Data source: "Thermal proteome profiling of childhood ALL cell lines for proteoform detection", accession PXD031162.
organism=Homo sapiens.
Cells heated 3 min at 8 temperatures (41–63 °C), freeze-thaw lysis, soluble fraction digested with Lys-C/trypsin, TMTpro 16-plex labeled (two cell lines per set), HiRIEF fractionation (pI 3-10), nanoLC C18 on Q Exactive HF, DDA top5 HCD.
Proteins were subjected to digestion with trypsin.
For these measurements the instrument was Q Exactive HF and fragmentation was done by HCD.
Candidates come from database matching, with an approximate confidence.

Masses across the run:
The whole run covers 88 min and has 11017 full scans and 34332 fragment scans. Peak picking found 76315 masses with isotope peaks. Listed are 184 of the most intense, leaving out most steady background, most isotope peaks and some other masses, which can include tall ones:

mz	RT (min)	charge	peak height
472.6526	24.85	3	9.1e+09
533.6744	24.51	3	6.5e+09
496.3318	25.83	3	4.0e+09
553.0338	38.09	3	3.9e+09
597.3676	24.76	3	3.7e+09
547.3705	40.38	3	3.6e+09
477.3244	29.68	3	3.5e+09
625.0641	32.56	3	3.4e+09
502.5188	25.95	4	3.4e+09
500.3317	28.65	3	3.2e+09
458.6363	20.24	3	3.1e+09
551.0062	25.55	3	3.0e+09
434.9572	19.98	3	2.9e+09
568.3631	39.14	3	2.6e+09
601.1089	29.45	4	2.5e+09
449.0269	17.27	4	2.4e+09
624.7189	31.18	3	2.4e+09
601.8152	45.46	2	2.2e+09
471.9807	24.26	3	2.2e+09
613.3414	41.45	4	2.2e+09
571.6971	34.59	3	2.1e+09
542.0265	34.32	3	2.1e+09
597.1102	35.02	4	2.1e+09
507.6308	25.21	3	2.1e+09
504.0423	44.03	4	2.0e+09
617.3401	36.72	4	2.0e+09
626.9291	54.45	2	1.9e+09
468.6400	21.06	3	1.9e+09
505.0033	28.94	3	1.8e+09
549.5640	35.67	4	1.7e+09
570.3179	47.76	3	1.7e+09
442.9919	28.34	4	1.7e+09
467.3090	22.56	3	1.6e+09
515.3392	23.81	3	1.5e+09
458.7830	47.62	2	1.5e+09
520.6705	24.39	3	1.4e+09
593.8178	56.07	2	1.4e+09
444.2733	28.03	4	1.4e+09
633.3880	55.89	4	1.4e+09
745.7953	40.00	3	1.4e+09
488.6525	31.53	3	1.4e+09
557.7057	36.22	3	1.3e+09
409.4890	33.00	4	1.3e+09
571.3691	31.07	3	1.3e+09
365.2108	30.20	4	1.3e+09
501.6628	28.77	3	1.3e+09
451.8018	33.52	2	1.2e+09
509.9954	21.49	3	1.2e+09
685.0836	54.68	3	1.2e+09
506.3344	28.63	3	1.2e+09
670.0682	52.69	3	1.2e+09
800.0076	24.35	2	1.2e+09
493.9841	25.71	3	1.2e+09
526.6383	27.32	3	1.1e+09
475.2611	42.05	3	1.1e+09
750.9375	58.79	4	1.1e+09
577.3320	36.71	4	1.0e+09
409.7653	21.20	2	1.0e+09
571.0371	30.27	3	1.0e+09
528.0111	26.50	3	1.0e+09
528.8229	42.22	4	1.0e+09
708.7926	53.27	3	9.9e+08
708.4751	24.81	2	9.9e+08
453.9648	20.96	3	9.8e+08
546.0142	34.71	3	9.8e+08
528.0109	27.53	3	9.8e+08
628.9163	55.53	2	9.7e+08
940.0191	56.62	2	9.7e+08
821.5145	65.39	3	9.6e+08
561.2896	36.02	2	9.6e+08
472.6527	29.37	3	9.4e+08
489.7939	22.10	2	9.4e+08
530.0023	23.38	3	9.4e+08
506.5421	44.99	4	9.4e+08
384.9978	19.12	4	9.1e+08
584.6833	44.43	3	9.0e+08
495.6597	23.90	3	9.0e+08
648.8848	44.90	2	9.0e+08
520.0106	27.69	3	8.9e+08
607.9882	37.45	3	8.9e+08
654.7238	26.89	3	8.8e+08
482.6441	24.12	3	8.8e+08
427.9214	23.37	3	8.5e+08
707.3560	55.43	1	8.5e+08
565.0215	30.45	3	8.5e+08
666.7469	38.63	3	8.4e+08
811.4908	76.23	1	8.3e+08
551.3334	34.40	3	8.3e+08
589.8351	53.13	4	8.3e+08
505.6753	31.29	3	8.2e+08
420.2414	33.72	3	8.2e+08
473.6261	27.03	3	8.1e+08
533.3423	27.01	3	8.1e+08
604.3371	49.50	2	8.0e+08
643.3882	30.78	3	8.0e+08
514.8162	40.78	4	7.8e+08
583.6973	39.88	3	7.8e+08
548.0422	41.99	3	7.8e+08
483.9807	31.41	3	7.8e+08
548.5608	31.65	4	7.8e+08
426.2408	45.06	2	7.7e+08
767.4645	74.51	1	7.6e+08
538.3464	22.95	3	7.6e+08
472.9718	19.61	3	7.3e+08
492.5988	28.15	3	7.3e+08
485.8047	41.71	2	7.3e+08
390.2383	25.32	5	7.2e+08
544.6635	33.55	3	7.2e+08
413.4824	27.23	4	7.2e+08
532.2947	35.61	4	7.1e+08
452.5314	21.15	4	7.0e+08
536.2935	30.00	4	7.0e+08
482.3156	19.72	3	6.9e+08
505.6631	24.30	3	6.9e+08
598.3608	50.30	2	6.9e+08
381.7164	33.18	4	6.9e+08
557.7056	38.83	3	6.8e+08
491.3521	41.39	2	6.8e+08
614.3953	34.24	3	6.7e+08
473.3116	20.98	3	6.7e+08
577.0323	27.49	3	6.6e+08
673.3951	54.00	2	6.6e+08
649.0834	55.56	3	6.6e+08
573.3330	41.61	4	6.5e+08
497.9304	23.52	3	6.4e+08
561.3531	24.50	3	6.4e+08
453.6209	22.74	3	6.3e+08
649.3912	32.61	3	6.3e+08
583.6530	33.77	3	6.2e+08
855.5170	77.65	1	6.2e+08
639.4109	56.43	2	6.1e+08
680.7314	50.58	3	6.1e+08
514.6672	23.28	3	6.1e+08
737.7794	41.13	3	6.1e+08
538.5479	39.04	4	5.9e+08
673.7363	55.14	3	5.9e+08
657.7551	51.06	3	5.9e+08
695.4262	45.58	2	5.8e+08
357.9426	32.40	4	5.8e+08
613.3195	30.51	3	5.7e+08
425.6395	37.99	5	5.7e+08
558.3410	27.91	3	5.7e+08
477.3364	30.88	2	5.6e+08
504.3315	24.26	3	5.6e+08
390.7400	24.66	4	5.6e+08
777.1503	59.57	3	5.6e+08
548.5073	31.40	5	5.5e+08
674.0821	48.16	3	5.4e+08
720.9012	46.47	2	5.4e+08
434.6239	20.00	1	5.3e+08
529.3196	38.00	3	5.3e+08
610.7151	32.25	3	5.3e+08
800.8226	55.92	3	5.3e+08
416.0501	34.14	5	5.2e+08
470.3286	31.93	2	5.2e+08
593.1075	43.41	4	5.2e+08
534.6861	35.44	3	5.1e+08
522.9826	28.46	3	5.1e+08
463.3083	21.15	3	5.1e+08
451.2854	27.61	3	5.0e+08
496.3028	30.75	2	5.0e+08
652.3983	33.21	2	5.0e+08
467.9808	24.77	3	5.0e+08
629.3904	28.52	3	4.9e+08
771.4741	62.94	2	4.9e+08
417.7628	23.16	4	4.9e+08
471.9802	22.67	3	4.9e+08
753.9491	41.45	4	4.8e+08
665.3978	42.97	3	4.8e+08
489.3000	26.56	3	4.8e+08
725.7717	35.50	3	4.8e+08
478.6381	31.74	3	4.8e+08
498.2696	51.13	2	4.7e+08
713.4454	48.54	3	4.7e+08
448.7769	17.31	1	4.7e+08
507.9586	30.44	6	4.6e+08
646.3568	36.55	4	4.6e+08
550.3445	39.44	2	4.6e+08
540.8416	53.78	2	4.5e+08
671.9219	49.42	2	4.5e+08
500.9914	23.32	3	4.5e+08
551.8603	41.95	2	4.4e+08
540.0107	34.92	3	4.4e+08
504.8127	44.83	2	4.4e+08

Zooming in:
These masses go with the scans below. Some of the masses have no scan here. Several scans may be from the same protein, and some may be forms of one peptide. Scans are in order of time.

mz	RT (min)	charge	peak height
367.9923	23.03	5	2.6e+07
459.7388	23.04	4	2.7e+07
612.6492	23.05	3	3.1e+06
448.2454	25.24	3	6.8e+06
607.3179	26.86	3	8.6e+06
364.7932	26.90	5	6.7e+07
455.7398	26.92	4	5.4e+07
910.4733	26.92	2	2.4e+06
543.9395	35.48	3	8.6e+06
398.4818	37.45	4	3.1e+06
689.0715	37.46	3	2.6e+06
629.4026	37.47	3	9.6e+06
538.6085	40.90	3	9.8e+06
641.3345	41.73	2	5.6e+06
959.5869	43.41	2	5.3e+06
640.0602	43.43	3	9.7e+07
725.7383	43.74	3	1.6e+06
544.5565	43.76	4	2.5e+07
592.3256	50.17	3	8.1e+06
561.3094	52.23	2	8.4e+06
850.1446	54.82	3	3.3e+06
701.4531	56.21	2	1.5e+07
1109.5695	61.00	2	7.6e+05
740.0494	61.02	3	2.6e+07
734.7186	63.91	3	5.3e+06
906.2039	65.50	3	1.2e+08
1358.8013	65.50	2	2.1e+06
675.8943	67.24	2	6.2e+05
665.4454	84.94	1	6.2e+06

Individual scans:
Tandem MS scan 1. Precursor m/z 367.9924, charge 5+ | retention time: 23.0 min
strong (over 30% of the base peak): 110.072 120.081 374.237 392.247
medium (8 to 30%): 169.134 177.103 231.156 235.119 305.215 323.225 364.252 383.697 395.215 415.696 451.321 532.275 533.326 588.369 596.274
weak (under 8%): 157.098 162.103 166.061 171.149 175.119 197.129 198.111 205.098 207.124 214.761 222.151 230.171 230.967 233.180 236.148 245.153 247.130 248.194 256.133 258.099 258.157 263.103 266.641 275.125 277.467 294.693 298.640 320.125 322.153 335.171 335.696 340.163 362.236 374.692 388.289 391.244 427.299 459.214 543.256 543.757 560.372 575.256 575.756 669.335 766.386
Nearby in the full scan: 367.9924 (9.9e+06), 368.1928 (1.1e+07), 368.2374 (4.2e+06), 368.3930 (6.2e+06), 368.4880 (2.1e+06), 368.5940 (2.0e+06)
Best hit: [TMTpro]-SPVVGFDPHHHM[Oxidation]R [almost certain]
Source protein: Transducin-like enhancer protein 4 (TLE4, Q04727)
Peaks accounted for: 175.119 -> y1, 322.153 -> y2, 459.214 -> y3, 596.274 -> y4, 298.640 -> y4 2+, 415.696 -> y6 2+, 277.467 -> y6 3+, 575.256 -> y9 2+, 392.247 -> b1, 588.369 -> b3, 258.157 -> y2-CH4SO, 395.215 -> y3-CH4SO, 532.275 -> y4-CH4SO, 266.641 -> y4-CH4SO 2+, 669.335 -> y5-CH4SO, 766.386 -> y6-CH4SO, 383.697 -> y6-CH4SO 2+, 543.256 -> y9-CH4SO 2+, 364.252 -> a1, 560.372 -> a3, 157.098 -> int. VG, 169.134 -> int. PV-CO, 177.103 -> int. GF-CO, 197.129 -> int. PV, 205.098 -> int. GF, 207.124 -> int. PH-CO, 235.119 -> int. PH, 247.130 -> int. HH-CO, 263.103 -> int. FD, 275.125 -> int. HH, 320.125 -> int. GFD, 110.072 -> imm. H, 120.081 -> imm. F, 305.215 -> tag ion, 543.757 -> y9-CH4SO 2+ iso1

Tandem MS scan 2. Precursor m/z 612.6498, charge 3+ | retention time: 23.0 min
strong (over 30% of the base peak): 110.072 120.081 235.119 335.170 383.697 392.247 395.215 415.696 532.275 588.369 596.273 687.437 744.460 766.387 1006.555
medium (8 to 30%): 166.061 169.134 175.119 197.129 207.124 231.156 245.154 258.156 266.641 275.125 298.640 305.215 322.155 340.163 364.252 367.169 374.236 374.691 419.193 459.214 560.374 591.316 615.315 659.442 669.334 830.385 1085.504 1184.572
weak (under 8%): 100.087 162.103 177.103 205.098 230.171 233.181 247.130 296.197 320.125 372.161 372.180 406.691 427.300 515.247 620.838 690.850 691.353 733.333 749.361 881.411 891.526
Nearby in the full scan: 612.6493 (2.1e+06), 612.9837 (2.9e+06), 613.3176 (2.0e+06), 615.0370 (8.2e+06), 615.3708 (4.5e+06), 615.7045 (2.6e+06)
The same neutral mass as scan 1, in a different charge state and at about the same time. Shared peaks include scan 1's b1, b3, y1, y2, y3, y4, y4 2+ and y6 2+.
Best hit: [TMTpro]-SPVVGFDPHHHM[Oxidation]R [almost certain]
Source protein: Transducin-like enhancer protein 4 (TLE4, Q04727)
Peaks accounted for: 175.119 -> y1, 322.155 -> y2, 459.214 -> y3, 596.273 -> y4, 298.640 -> y4 2+, 733.333 -> y5, 367.169 -> y5 2+, 830.385 -> y6, 415.696 -> y6 2+, 392.247 -> b1, 588.369 -> b3, 687.437 -> b4, 744.460 -> b5, 891.526 -> b6, 1006.555 -> b7, 620.838 -> b9 2+, 258.156 -> y2-CH4SO, 395.215 -> y3-CH4SO, 532.275 -> y4-CH4SO, 266.641 -> y4-CH4SO 2+, 669.334 -> y5-CH4SO, 335.170 -> y5-CH4SO 2+, 766.387 -> y6-CH4SO, 383.697 -> y6-CH4SO 2+, 881.411 -> y7-CH4SO, 1085.504 -> y9-CH4SO, 1184.572 -> y10-CH4SO, 364.252 -> a1, 560.374 -> a3, 659.442 -> a4, 591.316 -> precursor-CH4SO 3+, 169.134 -> int. PV-CO, 177.103 -> int. GF-CO, 197.129 -> int. PV, 205.098 -> int. GF, 207.124 -> int. PH-CO, 235.119 -> int. PH, 247.130 -> int. HH-CO, 275.125 -> int. HH, 296.197 -> int. PVV, 320.125 -> int. GFD, 372.180 -> int. PHH, 419.193 -> int. VGFD, 615.315 -> int. PVVGFD, 110.072 -> imm. H, 120.081 -> imm. F, 305.215 -> tag ion

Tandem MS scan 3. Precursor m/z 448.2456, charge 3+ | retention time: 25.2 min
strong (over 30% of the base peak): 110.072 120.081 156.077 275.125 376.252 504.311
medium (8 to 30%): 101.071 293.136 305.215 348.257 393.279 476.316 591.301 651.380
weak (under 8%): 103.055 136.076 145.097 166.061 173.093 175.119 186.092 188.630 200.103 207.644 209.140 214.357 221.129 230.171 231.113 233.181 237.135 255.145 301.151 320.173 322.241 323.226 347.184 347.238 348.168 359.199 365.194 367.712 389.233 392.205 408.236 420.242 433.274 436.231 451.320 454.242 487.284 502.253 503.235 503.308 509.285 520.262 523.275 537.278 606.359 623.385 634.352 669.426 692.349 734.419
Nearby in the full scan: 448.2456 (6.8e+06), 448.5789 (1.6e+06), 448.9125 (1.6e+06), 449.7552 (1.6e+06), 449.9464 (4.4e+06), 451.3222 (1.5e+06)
Best hit: [TMTpro]-AQFTAQVHH [almost certain]
Source protein: Mitochondrial import inner membrane translocase subunit Tim8 B (TIMM8B, Q9Y5J9)
Peaks accounted for: 156.077 -> y1, 293.136 -> y2, 392.205 -> y3, 520.262 -> y4, 591.301 -> y5, 692.349 -> y6, 376.252 -> b1, 504.311 -> b2, 651.380 -> b3, 275.125 -> y2-H2O, 502.253 -> y4-H2O, 503.235 -> y4-NH3, 487.284 -> b2-NH3, 634.352 -> b3-NH3, 734.419 -> b4-H2O, 348.257 -> a1, 476.316 -> a2, 623.385 -> a3, 145.097 -> int. TA-CO, 173.093 -> int. TA, 200.103 -> int. AQ, 209.140 -> int. VH-CO, 237.135 -> int. VH, 301.151 -> int. TAQ, 365.194 -> int. QVH, 436.231 -> int. AQVH, 101.071 -> imm. Q, 110.072 -> imm. H, 120.081 -> imm. F, 305.215 -> tag ion

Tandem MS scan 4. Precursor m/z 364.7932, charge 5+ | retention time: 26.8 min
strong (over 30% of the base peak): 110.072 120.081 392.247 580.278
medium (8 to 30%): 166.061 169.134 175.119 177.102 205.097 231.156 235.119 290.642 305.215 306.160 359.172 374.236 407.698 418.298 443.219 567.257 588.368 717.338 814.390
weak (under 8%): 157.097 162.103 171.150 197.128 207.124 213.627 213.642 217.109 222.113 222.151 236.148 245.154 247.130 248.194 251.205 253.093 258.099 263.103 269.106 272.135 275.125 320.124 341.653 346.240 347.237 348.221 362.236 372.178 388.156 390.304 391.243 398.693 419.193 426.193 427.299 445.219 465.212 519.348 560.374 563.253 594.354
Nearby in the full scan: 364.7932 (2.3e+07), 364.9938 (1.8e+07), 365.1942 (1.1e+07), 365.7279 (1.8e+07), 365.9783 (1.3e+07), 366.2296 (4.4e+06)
Relative to scan 1, this peptide measures about 16.00 Da lighter. Recurring here: scan 1's b1, b3 and y1. Moved by the same mass, divided by the ion's charge: scan 1's y2 to 306.160, y3 to 443.219, y4 to 580.278, y4 2+ to 290.642, y6 2+ to 407.698.
Best hit: [TMTpro]-SPVVGFDPHHHMR [almost certain]
Source protein: Transducin-like enhancer protein 4 (TLE4, Q04727)
Peaks accounted for: 175.119 -> y1, 306.160 -> y2, 443.219 -> y3, 222.113 -> y3 2+, 580.278 -> y4, 290.642 -> y4 2+, 717.338 -> y5, 359.172 -> y5 2+, 814.390 -> y6, 407.698 -> y6 2+, 272.135 -> y6 3+, 465.212 -> y7 2+, 567.257 -> y9 2+, 392.247 -> b1, 588.368 -> b3, 426.193 -> y3-NH3, 563.253 -> y4-NH3, 560.374 -> a3, 157.097 -> int. VG, 169.134 -> int. PV-CO, 177.102 -> int. GF-CO, 197.128 -> int. PV, 205.097 -> int. GF, 207.124 -> int. PH-CO, 235.119 -> int. PH, 247.130 -> int. HH-CO, 263.103 -> int. FD, 269.106 -> int. HM, 275.125 -> int. HH, 320.124 -> int. GFD, 372.178 -> int. PHH, 419.193 -> int. VGFD, 110.072 -> imm. H, 120.081 -> imm. F, 305.215 -> tag ion

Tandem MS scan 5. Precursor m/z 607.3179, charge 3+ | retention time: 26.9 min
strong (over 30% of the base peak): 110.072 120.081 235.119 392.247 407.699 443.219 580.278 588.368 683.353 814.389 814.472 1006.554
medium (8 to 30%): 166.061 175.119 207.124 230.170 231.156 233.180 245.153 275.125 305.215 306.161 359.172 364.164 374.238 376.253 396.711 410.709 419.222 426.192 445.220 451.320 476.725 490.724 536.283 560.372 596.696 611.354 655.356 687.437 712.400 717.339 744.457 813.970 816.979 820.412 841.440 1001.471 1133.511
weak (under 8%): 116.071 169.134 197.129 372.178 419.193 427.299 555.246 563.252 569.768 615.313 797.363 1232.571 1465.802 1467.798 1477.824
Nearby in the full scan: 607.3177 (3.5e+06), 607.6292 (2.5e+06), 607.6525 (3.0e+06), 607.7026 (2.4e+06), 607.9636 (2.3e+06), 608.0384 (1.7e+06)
Same neutral mass as scan 4, in a different charge state and at about the same time. Shared peaks include that scan's y1, y2, y3, y4, y5, y5 2+, y6 and y6 2+.
Best hit: [TMTpro]-SPVVGFDPHHHMR [almost certain]
Source protein: Transducin-like enhancer protein 4 (TLE4, Q04727)
Peaks accounted for: 175.119 -> y1, 306.161 -> y2, 443.219 -> y3, 580.278 -> y4, 717.339 -> y5, 359.172 -> y5 2+, 814.389 -> y6, 407.699 -> y6 2+, 1133.511 -> y9, 1232.571 -> y10, 392.247 -> b1, 588.368 -> b3, 687.437 -> b4, 744.457 -> b5, 1006.554 -> b7, 426.192 -> y3-NH3, 563.252 -> y4-NH3, 797.363 -> y6-NH3, 560.372 -> a3, 169.134 -> int. PV-CO, 197.129 -> int. PV, 207.124 -> int. PH-CO, 235.119 -> int. PH, 275.125 -> int. HH, 372.178 -> int. PHH, 419.193 -> int. VGFD, 615.313 -> int. PVVGFD, 110.072 -> imm. H, 120.081 -> imm. F, 305.215 -> tag ion
Further peaks fit a co-eluting peptide: [TMTpro]-AC[Carbamidomethyl]FHC[Carbamidomethyl]ETC[Carbamidomethyl]K[TMTpro] [z=3] - 451.320 -> y1, 536.283 -> b2, 611.354 -> y2, 683.353 -> b3, 712.400 -> y3, 820.412 -> b4, 841.440 -> y4, 1001.471 -> y5

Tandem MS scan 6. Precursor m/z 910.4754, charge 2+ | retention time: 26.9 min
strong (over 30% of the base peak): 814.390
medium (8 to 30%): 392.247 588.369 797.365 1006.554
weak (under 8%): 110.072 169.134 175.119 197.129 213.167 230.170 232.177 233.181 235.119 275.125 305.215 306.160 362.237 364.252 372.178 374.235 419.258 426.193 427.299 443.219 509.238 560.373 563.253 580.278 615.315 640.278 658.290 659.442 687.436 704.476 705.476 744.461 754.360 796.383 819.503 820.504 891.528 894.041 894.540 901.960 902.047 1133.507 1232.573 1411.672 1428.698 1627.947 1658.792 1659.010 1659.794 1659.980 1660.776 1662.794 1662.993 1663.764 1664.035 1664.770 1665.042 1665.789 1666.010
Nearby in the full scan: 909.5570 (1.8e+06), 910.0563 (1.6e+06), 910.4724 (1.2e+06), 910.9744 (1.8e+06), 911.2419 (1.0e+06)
Same neutral mass as scan 5, at another charge and at about the same time. The peaks in common include scan 5's b7, y1, y2, y3, y4, y6, y9 and y10.
Best hit: [TMTpro]-SPVVGFDPHHHMR [almost certain]
Source protein: Transducin-like enhancer protein 4 (TLE4, Q04727)
Peaks accounted for: 175.119 -> y1, 306.160 -> y2, 443.219 -> y3, 580.278 -> y4, 814.390 -> y6, 1133.507 -> y9, 1232.573 -> y10, 1428.698 -> y12, 392.247 -> b1, 588.369 -> b3, 687.436 -> b4, 744.461 -> b5, 891.528 -> b6, 1006.554 -> b7, 426.193 -> y3-NH3, 563.253 -> y4-NH3, 797.365 -> y6-NH3, 1411.672 -> y12-NH3, 364.252 -> a1, 560.373 -> a3, 659.442 -> a4, 901.960 -> precursor-NH3 2+, 169.134 -> int. PV-CO, 197.129 -> int. PV, 235.119 -> int. PH, 275.125 -> int. HH, 372.178 -> int. PHH, 509.238 -> int. PHHH, 615.315 -> int. PVVGFD, 640.278 -> int. PHHHM, 110.072 -> imm. H, 305.215 -> tag ion

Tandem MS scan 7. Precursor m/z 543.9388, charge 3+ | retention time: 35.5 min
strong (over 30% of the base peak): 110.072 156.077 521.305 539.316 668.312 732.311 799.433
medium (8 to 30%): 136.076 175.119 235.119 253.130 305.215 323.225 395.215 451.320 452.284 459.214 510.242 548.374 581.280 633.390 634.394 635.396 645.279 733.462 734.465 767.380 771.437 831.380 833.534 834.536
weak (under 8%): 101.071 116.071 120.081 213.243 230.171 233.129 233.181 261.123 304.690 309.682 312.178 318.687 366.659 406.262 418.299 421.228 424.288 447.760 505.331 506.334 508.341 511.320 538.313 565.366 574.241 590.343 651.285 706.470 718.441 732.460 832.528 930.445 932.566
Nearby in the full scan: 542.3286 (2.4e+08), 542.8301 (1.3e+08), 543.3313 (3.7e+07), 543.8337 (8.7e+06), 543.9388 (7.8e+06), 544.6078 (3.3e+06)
Best hit: [TMTpro]-FSPYVSADM[Oxidation]HR [almost certain]
Source protein: COP9 signalosome complex subunit 1 (GPS1, Q13098)
Peaks accounted for: 175.119 -> y1, 312.178 -> y2, 459.214 -> y3, 574.241 -> y4, 645.279 -> y5, 732.311 -> y6, 366.659 -> y6 2+, 831.380 -> y7, 452.284 -> b1, 539.316 -> b2, 799.433 -> b4, 395.215 -> y3-CH4SO, 510.242 -> y4-CH4SO, 581.280 -> y5-CH4SO, 668.312 -> y6-CH4SO, 767.380 -> y7-CH4SO, 930.445 -> y8-CH4SO, 521.305 -> b2-H2O, 424.288 -> a1, 511.320 -> a2, 771.437 -> a4, 233.129 -> int. PY-CO, 261.123 -> int. PY, 110.072 -> imm. H, 120.081 -> imm. F, 136.076 -> imm. Y, 305.215 -> tag ion

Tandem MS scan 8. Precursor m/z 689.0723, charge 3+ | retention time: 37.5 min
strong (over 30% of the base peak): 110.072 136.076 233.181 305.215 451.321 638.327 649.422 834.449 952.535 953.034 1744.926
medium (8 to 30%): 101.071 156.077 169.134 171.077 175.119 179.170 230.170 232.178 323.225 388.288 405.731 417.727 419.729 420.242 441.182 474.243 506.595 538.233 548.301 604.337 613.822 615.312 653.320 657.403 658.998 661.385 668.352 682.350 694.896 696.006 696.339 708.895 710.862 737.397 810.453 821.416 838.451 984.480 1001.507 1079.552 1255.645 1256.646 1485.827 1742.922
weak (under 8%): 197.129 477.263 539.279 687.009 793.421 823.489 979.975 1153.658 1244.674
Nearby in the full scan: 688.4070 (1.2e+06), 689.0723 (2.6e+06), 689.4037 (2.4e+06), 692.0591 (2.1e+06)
Best hit: [TMTpro]-DGAIC[Carbamidomethyl]YK[TMTpro]PTK[TMTpro] [almost certain]
Source protein: Lymphocyte antigen 75 (LY75, O60449)
Peaks accounted for: 451.321 -> y1, 649.422 -> y3, 823.489 -> y9 2+, 420.242 -> b1, 477.263 -> b2, 548.301 -> b3, 661.385 -> b4, 821.416 -> b5, 984.480 -> b6, 708.895 -> b7 2+, 793.421 -> a5, 136.076 -> imm. Y, 305.215 -> tag ion

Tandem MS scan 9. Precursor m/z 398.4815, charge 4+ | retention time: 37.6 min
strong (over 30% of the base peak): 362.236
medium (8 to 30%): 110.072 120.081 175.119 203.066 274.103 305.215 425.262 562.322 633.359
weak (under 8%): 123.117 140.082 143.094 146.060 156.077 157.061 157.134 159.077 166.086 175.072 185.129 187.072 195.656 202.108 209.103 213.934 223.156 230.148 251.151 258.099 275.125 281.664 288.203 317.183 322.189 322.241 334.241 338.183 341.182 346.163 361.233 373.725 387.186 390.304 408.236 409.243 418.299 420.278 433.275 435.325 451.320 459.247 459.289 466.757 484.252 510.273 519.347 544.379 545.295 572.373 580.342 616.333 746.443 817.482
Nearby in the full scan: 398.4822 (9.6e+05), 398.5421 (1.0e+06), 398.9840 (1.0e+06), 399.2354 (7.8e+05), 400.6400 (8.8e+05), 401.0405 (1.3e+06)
Best hit: [TMTpro]-GPISDALAHHLR [almost certain]
Source protein: Activity-dependent neuroprotector homeobox protein (ADNP, Q9H2P0)
Peaks accounted for: 175.119 -> y1, 288.203 -> y2, 425.262 -> y3, 562.322 -> y4, 281.664 -> y4 2+, 633.359 -> y5, 317.183 -> y5 2+, 746.443 -> y6, 373.725 -> y6 2+, 817.482 -> y7, 409.243 -> y7 2+, 466.757 -> y8 2+, 510.273 -> y9 2+, 362.236 -> b1, 459.289 -> b2, 572.373 -> b3, 408.236 -> y3-NH3, 545.295 -> y4-NH3, 616.333 -> y5-NH3, 334.241 -> a1, 544.379 -> a3, 157.134 -> int. AL-CO, 159.077 -> int. DA-CO, 175.072 -> int. SD-CO, 185.129 -> int. AL, 187.072 -> int. DA, 203.066 -> int. SD, 209.103 -> int. AH, 223.156 -> int. HL-CO, 251.151 -> int. HL, 274.103 -> int. SDA, 275.125 -> int. HH, 322.189 -> int. LAH, 346.163 -> int. AHH, 387.186 -> int. ISDA, 459.247 -> int. LAHH, 110.072 -> imm. H, 305.215 -> tag ion

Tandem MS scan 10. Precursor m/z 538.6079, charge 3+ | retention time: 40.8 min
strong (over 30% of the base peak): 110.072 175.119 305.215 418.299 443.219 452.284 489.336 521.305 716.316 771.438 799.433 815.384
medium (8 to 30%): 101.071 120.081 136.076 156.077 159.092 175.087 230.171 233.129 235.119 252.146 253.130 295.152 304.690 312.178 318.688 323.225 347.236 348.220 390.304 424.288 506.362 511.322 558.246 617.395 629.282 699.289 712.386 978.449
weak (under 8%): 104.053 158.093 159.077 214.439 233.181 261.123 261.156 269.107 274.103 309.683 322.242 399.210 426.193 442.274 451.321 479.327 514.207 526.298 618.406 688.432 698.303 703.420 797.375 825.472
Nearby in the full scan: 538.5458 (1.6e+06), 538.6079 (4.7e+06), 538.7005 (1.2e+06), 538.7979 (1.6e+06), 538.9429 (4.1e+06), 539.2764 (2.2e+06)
Against scan 7, the neutral mass is about 15.99 Da lighter. The peaks in common include scan 7's b1, b4, y1 and y2. Moved by the same mass: that scan's y3 to 443.219, y4 to 558.246, y5 to 629.282, y6 to 716.316, y7 to 815.384.
Best hit: [TMTpro]-FSPYVSADMHR [almost certain]
Source protein: COP9 signalosome complex subunit 1 (GPS1, Q13098)
Peaks accounted for: 175.119 -> y1, 312.178 -> y2, 443.219 -> y3, 558.246 -> y4, 629.282 -> y5, 716.316 -> y6, 815.384 -> y7, 978.449 -> y8, 452.284 -> b1, 799.433 -> b4, 158.093 -> y1-NH3, 295.152 -> y2-NH3, 426.193 -> y3-NH3, 698.303 -> y6-H2O, 699.289 -> y6-NH3, 797.375 -> y7-H2O, 521.305 -> b2-H2O, 424.288 -> a1, 511.322 -> a2, 771.438 -> a4, 159.077 -> int. SA, 233.129 -> int. PY-CO, 261.123 -> int. PY, 269.107 -> int. MH, 274.103 -> int. SAD, 104.053 -> imm. M, 110.072 -> imm. H, 120.081 -> imm. F, 136.076 -> imm. Y, 305.215 -> tag ion

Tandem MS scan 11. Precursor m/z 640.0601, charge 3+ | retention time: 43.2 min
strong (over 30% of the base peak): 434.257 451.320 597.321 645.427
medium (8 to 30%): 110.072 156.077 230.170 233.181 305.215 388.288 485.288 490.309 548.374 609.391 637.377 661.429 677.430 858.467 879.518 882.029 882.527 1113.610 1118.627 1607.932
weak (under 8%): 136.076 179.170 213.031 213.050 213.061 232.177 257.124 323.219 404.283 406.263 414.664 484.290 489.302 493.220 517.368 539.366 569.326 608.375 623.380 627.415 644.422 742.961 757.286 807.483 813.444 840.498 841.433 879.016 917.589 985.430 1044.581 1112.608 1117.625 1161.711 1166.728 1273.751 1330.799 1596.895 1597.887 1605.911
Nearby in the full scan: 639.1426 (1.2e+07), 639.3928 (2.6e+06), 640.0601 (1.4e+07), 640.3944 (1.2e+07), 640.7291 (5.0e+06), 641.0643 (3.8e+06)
Best hit: [TMTpro]-EYPFK[TMTpro]PPK[TMTpro] [almost certain]
Source protein: Ubiquitin-conjugating enzyme E2 L3 (UBE2L3, P68036) (or a close relative)
Peaks accounted for: 451.320 -> y1, 548.374 -> y2, 645.427 -> y3, 323.219 -> y3 2+, 539.366 -> y4 2+, 661.429 -> y6 2+, 742.961 -> y7 2+, 434.257 -> b1, 597.321 -> b2, 1273.751 -> b5, 637.377 -> b5 2+, 627.415 -> y3-H2O, 406.263 -> a1, 569.326 -> a2, 677.430 -> int. PFK[TMTpro], 840.498 -> int. YPFK[TMTpro], 136.076 -> imm. Y, 305.215 -> tag ion

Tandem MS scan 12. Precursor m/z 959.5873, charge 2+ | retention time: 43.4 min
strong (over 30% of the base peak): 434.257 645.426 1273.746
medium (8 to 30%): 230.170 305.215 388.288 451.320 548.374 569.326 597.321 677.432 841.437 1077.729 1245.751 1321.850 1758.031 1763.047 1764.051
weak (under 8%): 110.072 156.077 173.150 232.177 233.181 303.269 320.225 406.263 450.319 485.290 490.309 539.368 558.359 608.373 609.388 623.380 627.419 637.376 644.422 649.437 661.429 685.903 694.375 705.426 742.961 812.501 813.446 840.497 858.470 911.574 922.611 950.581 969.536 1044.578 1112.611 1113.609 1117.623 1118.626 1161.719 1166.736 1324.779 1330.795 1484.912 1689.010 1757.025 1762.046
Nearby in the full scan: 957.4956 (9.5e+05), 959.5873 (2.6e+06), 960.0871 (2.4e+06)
The same neutral mass as scan 11, in a different charge state and at about the same time. The peaks in common include scan 11's b5, b5 2+, y1, y2, y3, y4 2+, y6 2+ and y7 2+.
Best hit: [TMTpro]-EYPFK[TMTpro]PPK[TMTpro] [almost certain]
Source protein: Ubiquitin-conjugating enzyme E2 L3 (UBE2L3, P68036) (or a close relative)
Peaks accounted for: 451.320 -> y1, 548.374 -> y2, 645.426 -> y3, 1077.729 -> y4, 539.368 -> y4 2+, 1321.850 -> y6, 661.429 -> y6 2+, 1484.912 -> y7, 742.961 -> y7 2+, 434.257 -> b1, 597.321 -> b2, 694.375 -> b3, 841.437 -> b4, 1273.746 -> b5, 637.376 -> b5 2+, 685.903 -> b6 2+, 627.419 -> y3-H2O, 406.263 -> a1, 569.326 -> a2, 813.446 -> a4, 1245.751 -> a5, 950.581 -> precursor-H2O 2+, 677.432 -> int. PFK[TMTpro], 840.497 -> int. YPFK[TMTpro], 305.215 -> tag ion

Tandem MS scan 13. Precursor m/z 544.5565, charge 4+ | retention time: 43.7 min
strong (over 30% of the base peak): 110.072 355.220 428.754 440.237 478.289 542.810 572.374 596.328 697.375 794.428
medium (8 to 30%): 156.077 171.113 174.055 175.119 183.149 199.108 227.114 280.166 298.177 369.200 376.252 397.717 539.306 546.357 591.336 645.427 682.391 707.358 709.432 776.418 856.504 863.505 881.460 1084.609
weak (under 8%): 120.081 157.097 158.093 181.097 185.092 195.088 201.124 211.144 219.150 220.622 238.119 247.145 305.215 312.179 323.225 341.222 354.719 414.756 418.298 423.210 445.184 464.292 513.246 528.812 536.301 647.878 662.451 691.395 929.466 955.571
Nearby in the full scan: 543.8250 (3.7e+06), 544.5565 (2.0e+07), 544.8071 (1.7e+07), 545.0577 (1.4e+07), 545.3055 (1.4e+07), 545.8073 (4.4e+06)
Best hit: [TMTpro]-APVHFVEPLSPTGVAGHR [almost certain]
Source protein: Calmodulin-regulated spectrin-associated protein 1 (CAMSAP1, Q5T5Y3)
Peaks accounted for: 175.119 -> y1, 312.179 -> y2, 369.200 -> y3, 440.237 -> y4, 220.622 -> y4 2+, 539.306 -> y5, 596.328 -> y6, 697.375 -> y7, 794.428 -> y8, 397.717 -> y8 2+, 881.460 -> y9, 376.252 -> b1, 572.374 -> b3, 709.432 -> b4, 355.220 -> b4 2+, 856.504 -> b5, 428.754 -> b5 2+, 955.571 -> b6, 478.289 -> b6 2+, 1084.609 -> b7, 542.810 -> b7 2+, 591.336 -> b8 2+, 647.878 -> b9 2+, 691.395 -> b10 2+, 158.093 -> y1-NH3, 423.210 -> y4-NH3, 776.418 -> y8-H2O, 682.391 -> b10-H2O 2+, 157.097 -> int. GV, 171.113 -> int. VA, 181.097 -> int. PT-H2O, 183.149 -> int. PL-CO, 185.092 -> int. SP, 195.088 -> int. GH, 199.108 -> int. PT, 201.124 -> int. LS, 211.144 -> int. PL, 219.150 -> int. FV-CO, 247.145 -> int. FV, 280.166 -> int. PLS-H2O, 298.177 -> int. PLS, 513.246 -> int. HFVE, 110.072 -> imm. H, 120.081 -> imm. F, 305.215 -> tag ion

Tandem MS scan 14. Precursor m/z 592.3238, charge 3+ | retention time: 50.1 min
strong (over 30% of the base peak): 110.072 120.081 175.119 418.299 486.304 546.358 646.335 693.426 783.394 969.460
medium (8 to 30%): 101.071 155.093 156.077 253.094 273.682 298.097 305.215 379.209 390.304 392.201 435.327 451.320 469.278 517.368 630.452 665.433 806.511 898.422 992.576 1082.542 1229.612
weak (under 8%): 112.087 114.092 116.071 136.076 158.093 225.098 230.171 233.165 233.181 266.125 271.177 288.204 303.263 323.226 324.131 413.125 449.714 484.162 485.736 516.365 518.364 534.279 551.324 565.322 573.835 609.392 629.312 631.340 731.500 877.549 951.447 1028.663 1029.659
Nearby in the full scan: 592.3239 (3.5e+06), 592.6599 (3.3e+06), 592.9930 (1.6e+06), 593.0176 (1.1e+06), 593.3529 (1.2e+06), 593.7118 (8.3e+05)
Best hit: [TMTpro]-LQFIADHC[Carbamidomethyl]PTLR [almost certain]
Source protein: COP9 signalosome complex subunit 1 (GPS1, Q13098)
Peaks accounted for: 175.119 -> y1, 288.204 -> y2, 486.304 -> y4, 646.335 -> y5, 783.394 -> y6, 392.201 -> y6 2+, 898.422 -> y7, 449.714 -> y7 2+, 969.460 -> y8, 1082.542 -> y9, 1229.612 -> y10, 418.299 -> b1, 546.358 -> b2, 693.426 -> b3, 806.511 -> b4, 877.549 -> b5, 992.576 -> b6, 565.322 -> b7 2+, 158.093 -> y1-NH3, 271.177 -> y2-NH3, 469.278 -> y4-NH3, 629.312 -> y5-NH3, 951.447 -> y8-H2O, 390.304 -> a1, 518.364 -> a2, 665.433 -> a3, 225.098 -> int. DH-CO, 253.094 -> int. DH, 298.097 -> int. HC[Carbamidomethyl], 324.131 -> int. ADH, 413.125 -> int. DHC[Carbamidomethyl], 484.162 -> int. ADHC[Carbamidomethyl], 101.071 -> imm. Q, 110.072 -> imm. H, 112.087 -> imm. R-NH3, 120.081 -> imm. F, 305.215 -> tag ion

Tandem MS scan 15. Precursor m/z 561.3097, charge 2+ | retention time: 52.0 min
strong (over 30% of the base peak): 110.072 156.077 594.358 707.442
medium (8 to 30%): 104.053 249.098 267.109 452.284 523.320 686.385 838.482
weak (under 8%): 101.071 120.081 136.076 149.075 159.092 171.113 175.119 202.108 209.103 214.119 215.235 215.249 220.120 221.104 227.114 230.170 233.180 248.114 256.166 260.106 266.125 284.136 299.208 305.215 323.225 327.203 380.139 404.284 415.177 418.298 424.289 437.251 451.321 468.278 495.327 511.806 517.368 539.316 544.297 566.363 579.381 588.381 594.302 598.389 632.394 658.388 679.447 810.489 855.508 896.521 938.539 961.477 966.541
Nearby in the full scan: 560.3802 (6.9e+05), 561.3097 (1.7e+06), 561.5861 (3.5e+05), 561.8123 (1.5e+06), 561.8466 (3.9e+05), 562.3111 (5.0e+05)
Best hit: [TMTpro]-FAALMQH [almost certain]
Source protein: Lariat debranching enzyme (DBR1, Q9UK59)
Peaks accounted for: 156.077 -> y1, 284.136 -> y2, 415.177 -> y3, 452.284 -> b1, 523.320 -> b2, 594.358 -> b3, 707.442 -> b4, 838.482 -> b5, 966.541 -> b6, 266.125 -> y2-H2O, 267.109 -> y2-NH3, 424.289 -> a1, 495.327 -> a2, 566.363 -> a3, 679.447 -> a4, 810.489 -> a5, 256.166 -> int. AAL, 260.106 -> int. MQ, 101.071 -> imm. Q, 104.053 -> imm. M, 110.072 -> imm. H, 120.081 -> imm. F, 305.215 -> tag ion

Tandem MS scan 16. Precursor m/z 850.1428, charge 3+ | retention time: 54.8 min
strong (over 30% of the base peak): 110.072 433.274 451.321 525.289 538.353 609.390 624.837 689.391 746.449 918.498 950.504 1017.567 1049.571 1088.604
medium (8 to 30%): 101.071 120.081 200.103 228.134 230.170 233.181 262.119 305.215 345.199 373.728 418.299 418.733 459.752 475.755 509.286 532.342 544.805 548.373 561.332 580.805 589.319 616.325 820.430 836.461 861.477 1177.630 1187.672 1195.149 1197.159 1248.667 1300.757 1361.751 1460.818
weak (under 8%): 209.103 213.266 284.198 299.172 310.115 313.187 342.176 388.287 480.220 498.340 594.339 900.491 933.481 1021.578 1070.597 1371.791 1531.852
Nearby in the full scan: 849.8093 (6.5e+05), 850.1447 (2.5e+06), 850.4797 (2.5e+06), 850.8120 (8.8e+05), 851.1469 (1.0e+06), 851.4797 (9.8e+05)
Best hit: [TMTpro]-QQQFNVQALVAVGDHASK[TMTpro] [almost certain]
Source protein: Aspartate--tRNA ligase, cytoplasmic (DARS1, P14868)
Peaks accounted for: 451.321 -> y1, 538.353 -> y2, 609.390 -> y3, 746.449 -> y4, 373.728 -> y4 2+, 861.477 -> y5, 918.498 -> y6, 459.752 -> y6 2+, 1017.567 -> y7, 509.286 -> y7 2+, 1088.604 -> y8, 544.805 -> y8 2+, 1187.672 -> y9, 594.339 -> y9 2+, 1300.757 -> y10, 1371.791 -> y11, 433.274 -> b1, 561.332 -> b2, 689.391 -> b3, 836.461 -> b4, 950.504 -> b5, 1049.571 -> b6, 1177.630 -> b7, 1248.667 -> b8, 1361.751 -> b9, 1460.818 -> b10, 1531.852 -> b11, 900.491 -> y6-H2O, 1070.597 -> y8-H2O, 933.481 -> b5-NH3, 1021.578 -> a6, 200.103 -> int. QA, 209.103 -> int. HA, 228.134 -> int. VQ, 262.119 -> int. FN, 284.198 -> int. ALV, 299.172 -> int. VQA, 310.115 -> int. GDH, 313.187 -> int. QAL, 342.176 -> int. NVQ, 101.071 -> imm. Q, 110.072 -> imm. H, 120.081 -> imm. F, 305.215 -> tag ion

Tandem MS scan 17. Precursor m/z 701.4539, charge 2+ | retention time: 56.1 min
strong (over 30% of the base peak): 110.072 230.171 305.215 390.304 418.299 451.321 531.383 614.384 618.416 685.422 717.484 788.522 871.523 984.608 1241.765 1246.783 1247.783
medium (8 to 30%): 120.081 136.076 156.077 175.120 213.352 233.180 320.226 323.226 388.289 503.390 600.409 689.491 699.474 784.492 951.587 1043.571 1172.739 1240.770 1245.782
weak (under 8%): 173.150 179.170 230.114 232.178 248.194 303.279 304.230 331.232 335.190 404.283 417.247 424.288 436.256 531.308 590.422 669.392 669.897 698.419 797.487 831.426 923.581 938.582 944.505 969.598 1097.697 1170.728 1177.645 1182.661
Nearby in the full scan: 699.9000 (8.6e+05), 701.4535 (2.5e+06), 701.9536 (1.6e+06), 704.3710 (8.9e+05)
Best hit: not identified

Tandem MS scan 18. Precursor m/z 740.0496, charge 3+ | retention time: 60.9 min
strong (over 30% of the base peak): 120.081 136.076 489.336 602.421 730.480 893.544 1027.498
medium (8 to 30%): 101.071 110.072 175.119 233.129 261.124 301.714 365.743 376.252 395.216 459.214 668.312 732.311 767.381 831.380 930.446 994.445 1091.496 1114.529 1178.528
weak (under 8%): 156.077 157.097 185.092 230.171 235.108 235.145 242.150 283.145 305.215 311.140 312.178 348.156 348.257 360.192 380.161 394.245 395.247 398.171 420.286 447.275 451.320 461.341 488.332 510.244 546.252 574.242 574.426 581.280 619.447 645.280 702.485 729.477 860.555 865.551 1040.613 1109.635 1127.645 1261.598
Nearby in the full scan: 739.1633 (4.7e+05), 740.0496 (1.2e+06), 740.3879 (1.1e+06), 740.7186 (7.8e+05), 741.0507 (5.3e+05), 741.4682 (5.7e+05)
Against scan 7, this peptide measures about 588.33 Da heavier. Shared peaks include that scan's y1, y2, y3, y4, y5, y6 and y7. Shifted by that mass: scan 7's b1 to 1040.613 (b6 here), b2 to 1127.645 (b7 here).
Best hit: [TMTpro]-ALIQYFSPYVSADM[Oxidation]HR [almost certain]
Source protein: COP9 signalosome complex subunit 1 (GPS1, Q13098)
Peaks accounted for: 175.119 -> y1, 312.178 -> y2, 459.214 -> y3, 574.242 -> y4, 645.280 -> y5, 732.311 -> y6, 831.380 -> y7, 994.445 -> y8, 1091.496 -> y9, 546.252 -> y9 2+, 1178.528 -> y10, 376.252 -> b1, 489.336 -> b2, 602.421 -> b3, 730.480 -> b4, 893.544 -> b5, 1040.613 -> b6, 1127.645 -> b7, 395.216 -> y3-CH4SO, 510.244 -> y4-CH4SO, 581.280 -> y5-CH4SO, 668.312 -> y6-CH4SO, 767.381 -> y7-CH4SO, 930.446 -> y8-CH4SO, 1027.498 -> y9-CH4SO, 1114.529 -> y10-CH4SO, 1261.598 -> y11-CH4SO, 1109.635 -> b7-H2O, 348.257 -> a1, 461.341 -> a2, 574.426 -> a3, 702.485 -> a4, 865.551 -> a5, 157.097 -> int. SP-CO, 185.092 -> int. SP, 233.129 -> int. PY-CO, 235.108 -> int. FS, 242.150 -> int. IQ, 261.124 -> int. PY, 283.145 -> int. YF-CO, 311.140 -> int. YF, 348.156 -> int. SPY, 360.192 -> int. PYV, 380.161 -> int. YFS-H2O, 398.171 -> int. YFS, 101.071 -> imm. Q, 110.072 -> imm. H, 120.081 -> imm. F, 136.076 -> imm. Y, 305.215 -> tag ion

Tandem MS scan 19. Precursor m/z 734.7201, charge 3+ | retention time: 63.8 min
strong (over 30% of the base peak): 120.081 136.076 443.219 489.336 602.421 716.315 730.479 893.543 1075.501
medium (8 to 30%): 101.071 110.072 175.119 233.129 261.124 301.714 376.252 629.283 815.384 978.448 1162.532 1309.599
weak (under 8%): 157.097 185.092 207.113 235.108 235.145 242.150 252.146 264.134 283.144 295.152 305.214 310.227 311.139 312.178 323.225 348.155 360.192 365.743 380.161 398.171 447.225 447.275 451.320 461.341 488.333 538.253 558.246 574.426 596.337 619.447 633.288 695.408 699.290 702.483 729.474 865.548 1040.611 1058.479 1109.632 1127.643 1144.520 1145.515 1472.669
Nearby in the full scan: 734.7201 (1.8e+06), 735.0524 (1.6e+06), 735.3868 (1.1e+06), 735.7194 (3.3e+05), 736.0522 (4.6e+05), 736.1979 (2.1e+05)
Compared with scan 18, the neutral mass is about 15.99 Da lighter. Shared peaks include scan 18's b2, b3, b4, b5, b6, b7, y1 and y2. Moved by the same mass: scan 18's y3 to 443.219, y4 to 558.246, y5 to 629.283, y6 to 716.315, y7 to 815.384.
Best hit: [TMTpro]-ALIQYFSPYVSADMHR [almost certain]
Source protein: COP9 signalosome complex subunit 1 (GPS1, Q13098)
Peaks accounted for: 175.119 -> y1, 312.178 -> y2, 443.219 -> y3, 558.246 -> y4, 629.283 -> y5, 716.315 -> y6, 815.384 -> y7, 978.448 -> y8, 1075.501 -> y9, 538.253 -> y9 2+, 1162.532 -> y10, 1309.599 -> y11, 1472.669 -> y12, 376.252 -> b1, 489.336 -> b2, 602.421 -> b3, 730.479 -> b4, 893.543 -> b5, 1040.611 -> b6, 1127.643 -> b7, 295.152 -> y2-NH3, 699.290 -> y6-NH3, 1058.479 -> y9-NH3, 1144.520 -> y10-H2O, 1145.515 -> y10-NH3, 1109.632 -> b7-H2O, 461.341 -> a2, 574.426 -> a3, 702.483 -> a4, 865.548 -> a5, 157.097 -> int. SP-CO, 185.092 -> int. SP, 207.113 -> int. FS-CO, 233.129 -> int. PY-CO, 235.108 -> int. FS, 242.150 -> int. IQ, 261.124 -> int. PY, 283.144 -> int. YF-CO, 311.139 -> int. YF, 348.155 -> int. SPY, 360.192 -> int. PYV, 380.161 -> int. YFS-H2O, 398.171 -> int. YFS, 447.225 -> int. SPYV, 633.288 -> int. PYVSAD, 101.071 -> imm. Q, 110.072 -> imm. H, 120.081 -> imm. F, 136.076 -> imm. Y, 305.214 -> tag ion

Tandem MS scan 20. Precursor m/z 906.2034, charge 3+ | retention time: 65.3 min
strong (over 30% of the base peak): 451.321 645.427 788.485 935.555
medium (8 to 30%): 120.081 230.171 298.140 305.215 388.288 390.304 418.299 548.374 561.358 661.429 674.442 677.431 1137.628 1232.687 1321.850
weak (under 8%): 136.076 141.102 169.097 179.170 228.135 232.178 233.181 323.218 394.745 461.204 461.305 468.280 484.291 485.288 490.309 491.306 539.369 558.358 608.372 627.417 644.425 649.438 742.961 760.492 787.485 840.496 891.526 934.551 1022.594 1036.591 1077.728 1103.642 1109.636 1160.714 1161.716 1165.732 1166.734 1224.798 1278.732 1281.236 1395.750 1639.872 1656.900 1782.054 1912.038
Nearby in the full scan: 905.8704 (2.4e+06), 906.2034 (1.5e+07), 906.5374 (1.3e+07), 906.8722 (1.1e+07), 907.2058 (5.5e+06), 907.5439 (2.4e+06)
Against scan 12, this peptide measures about 798.43 Da heavier. The peaks in common include that scan's y1, y2, y3, y4, y4 2+, y6, y6 2+ and y7 2+. Shifted by that mass, divided by the ion's charge: scan 12's b1 to 1232.687 (b8 here), b2 to 1395.750 (b9 here), b4 to 1639.872 (b11 here), b5 2+ to 1036.591 (b12 2+ here).
Best hit: [TMTpro]-IE[Methyl]INFPAEYPFK[TMTpro]PPK[TMTpro] [highly likely]
Source protein: Ubiquitin-conjugating enzyme E2 L3 (UBE2L3, P68036)
Peaks accounted for: 451.321 -> y1, 548.374 -> y2, 645.427 -> y3, 323.218 -> y3 2+, 1077.728 -> y4, 539.369 -> y4 2+, 1224.798 -> y5, 1321.850 -> y6, 661.429 -> y6 2+, 742.961 -> y7 2+, 1782.054 -> y10, 891.526 -> y10 2+, 418.299 -> b1, 561.358 -> b2, 674.442 -> b3, 788.485 -> b4, 935.555 -> b5, 1103.642 -> b7, 1232.687 -> b8, 1395.750 -> b9, 1639.872 -> b11, 1036.591 -> b12 2+, 627.417 -> y3-H2O, 390.304 -> a1, 760.492 -> a4, 141.102 -> int. PA-CO, 169.097 -> int. PA, 228.135 -> int. IN, 298.140 -> int. PAE, 461.204 -> int. PAEY, 677.431 -> int. PFK[TMTpro], 840.496 -> int. YPFK[TMTpro], 120.081 -> imm. F, 136.076 -> imm. Y, 305.215 -> tag ion

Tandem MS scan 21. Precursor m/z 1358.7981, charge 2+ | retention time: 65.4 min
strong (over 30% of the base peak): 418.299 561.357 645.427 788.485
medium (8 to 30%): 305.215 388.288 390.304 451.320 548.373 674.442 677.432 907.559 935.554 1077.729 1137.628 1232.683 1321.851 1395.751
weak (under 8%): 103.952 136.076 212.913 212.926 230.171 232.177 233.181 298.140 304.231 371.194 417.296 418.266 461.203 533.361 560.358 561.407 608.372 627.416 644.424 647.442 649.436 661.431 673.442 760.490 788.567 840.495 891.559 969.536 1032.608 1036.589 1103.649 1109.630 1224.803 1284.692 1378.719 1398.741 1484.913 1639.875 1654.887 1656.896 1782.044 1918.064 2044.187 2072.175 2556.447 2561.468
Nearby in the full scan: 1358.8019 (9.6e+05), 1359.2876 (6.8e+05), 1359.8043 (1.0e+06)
Same neutral mass as scan 20, at another charge and at about the same time. Recurring here: scan 20's b12 2+, y1, y2, y3, y4, y5, y6 and y10.
Best hit: [TMTpro]-IE[Methyl]INFPAEYPFK[TMTpro]PPK[TMTpro] [highly likely]
Source protein: Ubiquitin-conjugating enzyme E2 L3 (UBE2L3, P68036)
Peaks accounted for: 451.320 -> y1, 548.373 -> y2, 645.427 -> y3, 1077.729 -> y4, 1224.803 -> y5, 1321.851 -> y6, 1484.913 -> y7, 1782.044 -> y10, 418.299 -> b1, 561.357 -> b2, 674.442 -> b3, 788.485 -> b4, 935.554 -> b5, 1032.608 -> b6, 1103.649 -> b7, 1232.683 -> b8, 1395.751 -> b9, 1639.875 -> b11, 2072.175 -> b12, 1036.589 -> b12 2+, 627.416 -> y3-H2O, 1378.719 -> b9-NH3, 390.304 -> a1, 533.361 -> a2, 760.490 -> a4, 907.559 -> a5, 2044.187 -> a12, 298.140 -> int. PAE, 371.194 -> int. E[Methyl]IN, 461.203 -> int. PAEY, 677.432 -> int. PFK[TMTpro], 840.495 -> int. YPFK[TMTpro], 136.076 -> imm. Y, 305.215 -> tag ion

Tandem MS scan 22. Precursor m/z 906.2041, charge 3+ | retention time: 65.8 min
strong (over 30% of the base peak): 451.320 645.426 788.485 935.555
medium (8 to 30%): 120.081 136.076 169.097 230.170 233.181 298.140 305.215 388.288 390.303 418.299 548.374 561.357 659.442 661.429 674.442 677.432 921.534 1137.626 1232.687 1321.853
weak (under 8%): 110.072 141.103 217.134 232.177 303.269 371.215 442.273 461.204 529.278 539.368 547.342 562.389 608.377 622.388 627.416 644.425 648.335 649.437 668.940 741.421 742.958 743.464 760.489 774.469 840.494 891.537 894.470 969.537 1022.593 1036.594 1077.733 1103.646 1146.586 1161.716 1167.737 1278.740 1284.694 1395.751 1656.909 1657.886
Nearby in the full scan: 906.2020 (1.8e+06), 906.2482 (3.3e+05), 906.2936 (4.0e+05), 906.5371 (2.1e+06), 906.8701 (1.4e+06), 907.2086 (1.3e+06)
The same precursor as scan 20. The peaks in common include that scan's y1, y2, y3, y4, y4 2+, y6, y6 2+ and y7 2+.
Best hit: [TMTpro]-IE[Methyl]INFPAEYPFK[TMTpro]PPK[TMTpro] [highly likely]
Source protein: Ubiquitin-conjugating enzyme E2 L3 (UBE2L3, P68036)
Peaks accounted for: 451.320 -> y1, 548.374 -> y2, 645.426 -> y3, 1077.733 -> y4, 539.368 -> y4 2+, 1321.853 -> y6, 661.429 -> y6 2+, 742.958 -> y7 2+, 418.299 -> b1, 561.357 -> b2, 674.442 -> b3, 788.485 -> b4, 935.555 -> b5, 1103.646 -> b7, 1232.687 -> b8, 1395.751 -> b9, 1036.594 -> b12 2+, 627.416 -> y3-H2O, 390.303 -> a1, 760.489 -> a4, 141.103 -> int. PA-CO, 169.097 -> int. PA, 298.140 -> int. PAE, 461.204 -> int. PAEY, 677.432 -> int. PFK[TMTpro], 840.494 -> int. YPFK[TMTpro], 120.081 -> imm. F, 136.076 -> imm. Y, 305.215 -> tag ion, 743.464 -> y7 2+ iso1

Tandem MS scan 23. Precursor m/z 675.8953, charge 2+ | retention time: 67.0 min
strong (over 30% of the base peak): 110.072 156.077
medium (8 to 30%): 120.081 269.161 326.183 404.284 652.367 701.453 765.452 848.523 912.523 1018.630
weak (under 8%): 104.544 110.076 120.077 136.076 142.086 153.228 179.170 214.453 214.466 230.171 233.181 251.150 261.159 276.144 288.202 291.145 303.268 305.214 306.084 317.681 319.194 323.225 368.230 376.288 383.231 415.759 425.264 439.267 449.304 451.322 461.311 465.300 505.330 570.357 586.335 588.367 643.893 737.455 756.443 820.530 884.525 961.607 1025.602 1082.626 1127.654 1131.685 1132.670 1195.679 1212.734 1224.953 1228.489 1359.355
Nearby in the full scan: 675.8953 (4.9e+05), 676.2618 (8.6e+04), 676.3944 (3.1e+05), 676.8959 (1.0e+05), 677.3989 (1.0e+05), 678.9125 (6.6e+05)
Best hit: [TMTpro]-VTM[Oxidation]LFLGLH [almost certain]
Source protein: Aspartate--tRNA ligase, cytoplasmic (DARS1, P14868)
Peaks accounted for: 156.077 -> y1, 269.161 -> y2, 326.183 -> y3, 439.267 -> y4, 586.335 -> y5, 404.284 -> b1, 505.330 -> b2, 652.367 -> b3, 765.452 -> b4, 912.523 -> b5, 1025.602 -> b6, 1082.626 -> b7, 251.150 -> y2-H2O, 588.367 -> b3-CH4SO, 701.453 -> b4-CH4SO, 848.523 -> b5-CH4SO, 961.607 -> b6-CH4SO, 1018.630 -> b7-CH4SO, 376.288 -> a1, 737.455 -> a4, 884.525 -> a5, 643.893 -> precursor-CH4SO 2+, 261.159 -> int. LF, 110.072 -> imm. H, 120.081 -> imm. F, 305.214 -> tag ion

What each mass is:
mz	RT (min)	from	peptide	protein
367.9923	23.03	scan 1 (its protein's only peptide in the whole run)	[TMTpro]-SPVVGFDPHHHM[Oxidation]R	TLE4 (rests on one peptide)
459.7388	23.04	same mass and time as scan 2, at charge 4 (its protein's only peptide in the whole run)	[TMTpro]-SPVVGFDPHHHM[Oxidation]R	TLE4 (rests on one peptide)
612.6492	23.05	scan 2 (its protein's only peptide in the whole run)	[TMTpro]-SPVVGFDPHHHM[Oxidation]R	TLE4 (rests on one peptide)
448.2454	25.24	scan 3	[TMTpro]-AQFTAQVHH	TIMM8B
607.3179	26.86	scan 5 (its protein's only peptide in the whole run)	[TMTpro]-SPVVGFDPHHHMR	TLE4 (rests on one peptide)
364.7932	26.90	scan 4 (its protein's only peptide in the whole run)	[TMTpro]-SPVVGFDPHHHMR	TLE4 (rests on one peptide)
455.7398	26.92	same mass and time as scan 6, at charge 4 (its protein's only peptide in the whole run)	[TMTpro]-SPVVGFDPHHHMR	TLE4 (rests on one peptide)
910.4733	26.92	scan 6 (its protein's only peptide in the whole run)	[TMTpro]-SPVVGFDPHHHMR	TLE4 (rests on one peptide)
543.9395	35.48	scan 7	[TMTpro]-FSPYVSADM[Oxidation]HR	GPS1
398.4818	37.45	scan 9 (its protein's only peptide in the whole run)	[TMTpro]-GPISDALAHHLR	ADNP (rests on one peptide)
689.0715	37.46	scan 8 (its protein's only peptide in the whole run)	[TMTpro]-DGAIC[Carbamidomethyl]YK[TMTpro]PTK[TMTpro]	LY75 (rests on one peptide)
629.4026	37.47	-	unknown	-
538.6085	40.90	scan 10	[TMTpro]-FSPYVSADMHR	GPS1
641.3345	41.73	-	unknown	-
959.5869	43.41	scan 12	[TMTpro]-EYPFK[TMTpro]PPK[TMTpro]	UBE2L3 (or a close relative)
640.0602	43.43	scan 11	[TMTpro]-EYPFK[TMTpro]PPK[TMTpro]	UBE2L3 (or a close relative)
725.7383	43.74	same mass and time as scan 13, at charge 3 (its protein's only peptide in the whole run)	[TMTpro]-APVHFVEPLSPTGVAGHR	CAMSAP1 (rests on one peptide)
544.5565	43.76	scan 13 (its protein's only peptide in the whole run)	[TMTpro]-APVHFVEPLSPTGVAGHR	CAMSAP1 (rests on one peptide)
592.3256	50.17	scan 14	[TMTpro]-LQFIADHC[Carbamidomethyl]PTLR	GPS1
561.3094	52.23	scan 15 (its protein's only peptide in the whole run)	[TMTpro]-FAALMQH	DBR1 (rests on one peptide)
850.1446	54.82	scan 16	[TMTpro]-QQQFNVQALVAVGDHASK[TMTpro]	DARS1
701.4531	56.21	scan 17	unknown	-
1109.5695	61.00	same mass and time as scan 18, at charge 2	[TMTpro]-ALIQYFSPYVSADM[Oxidation]HR	GPS1
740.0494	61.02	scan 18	[TMTpro]-ALIQYFSPYVSADM[Oxidation]HR	GPS1
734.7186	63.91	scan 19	[TMTpro]-ALIQYFSPYVSADMHR	GPS1
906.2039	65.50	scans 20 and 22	[TMTpro]-IE[Methyl]INFPAEYPFK[TMTpro]PPK[TMTpro]	UBE2L3
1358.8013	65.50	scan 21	[TMTpro]-IE[Methyl]INFPAEYPFK[TMTpro]PPK[TMTpro]	UBE2L3
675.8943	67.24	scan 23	[TMTpro]-VTM[Oxidation]LFLGLH	DARS1
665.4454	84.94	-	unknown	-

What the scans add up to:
- Scans 7, 10, 14, 18 and 19: 3 peptides of COP9 signalosome complex subunit 1 (GPS1, Q13098). These scans cover residues 60-71 and 373-388 of its 491 residues.
- Scans 11, 12, 20, 21 and 22: 2 peptides of Ubiquitin-conjugating enzyme E2 L3 (UBE2L3, P68036). These scans cover residues 53-67 of its 154 residues. 1 of the peptides could also come from a close relative.
- Scans 16 and 23: 2 peptides of Aspartate--tRNA ligase, cytoplasmic (DARS1, P14868). These scans cover residues 82-99 and 476-484 of its 501 residues.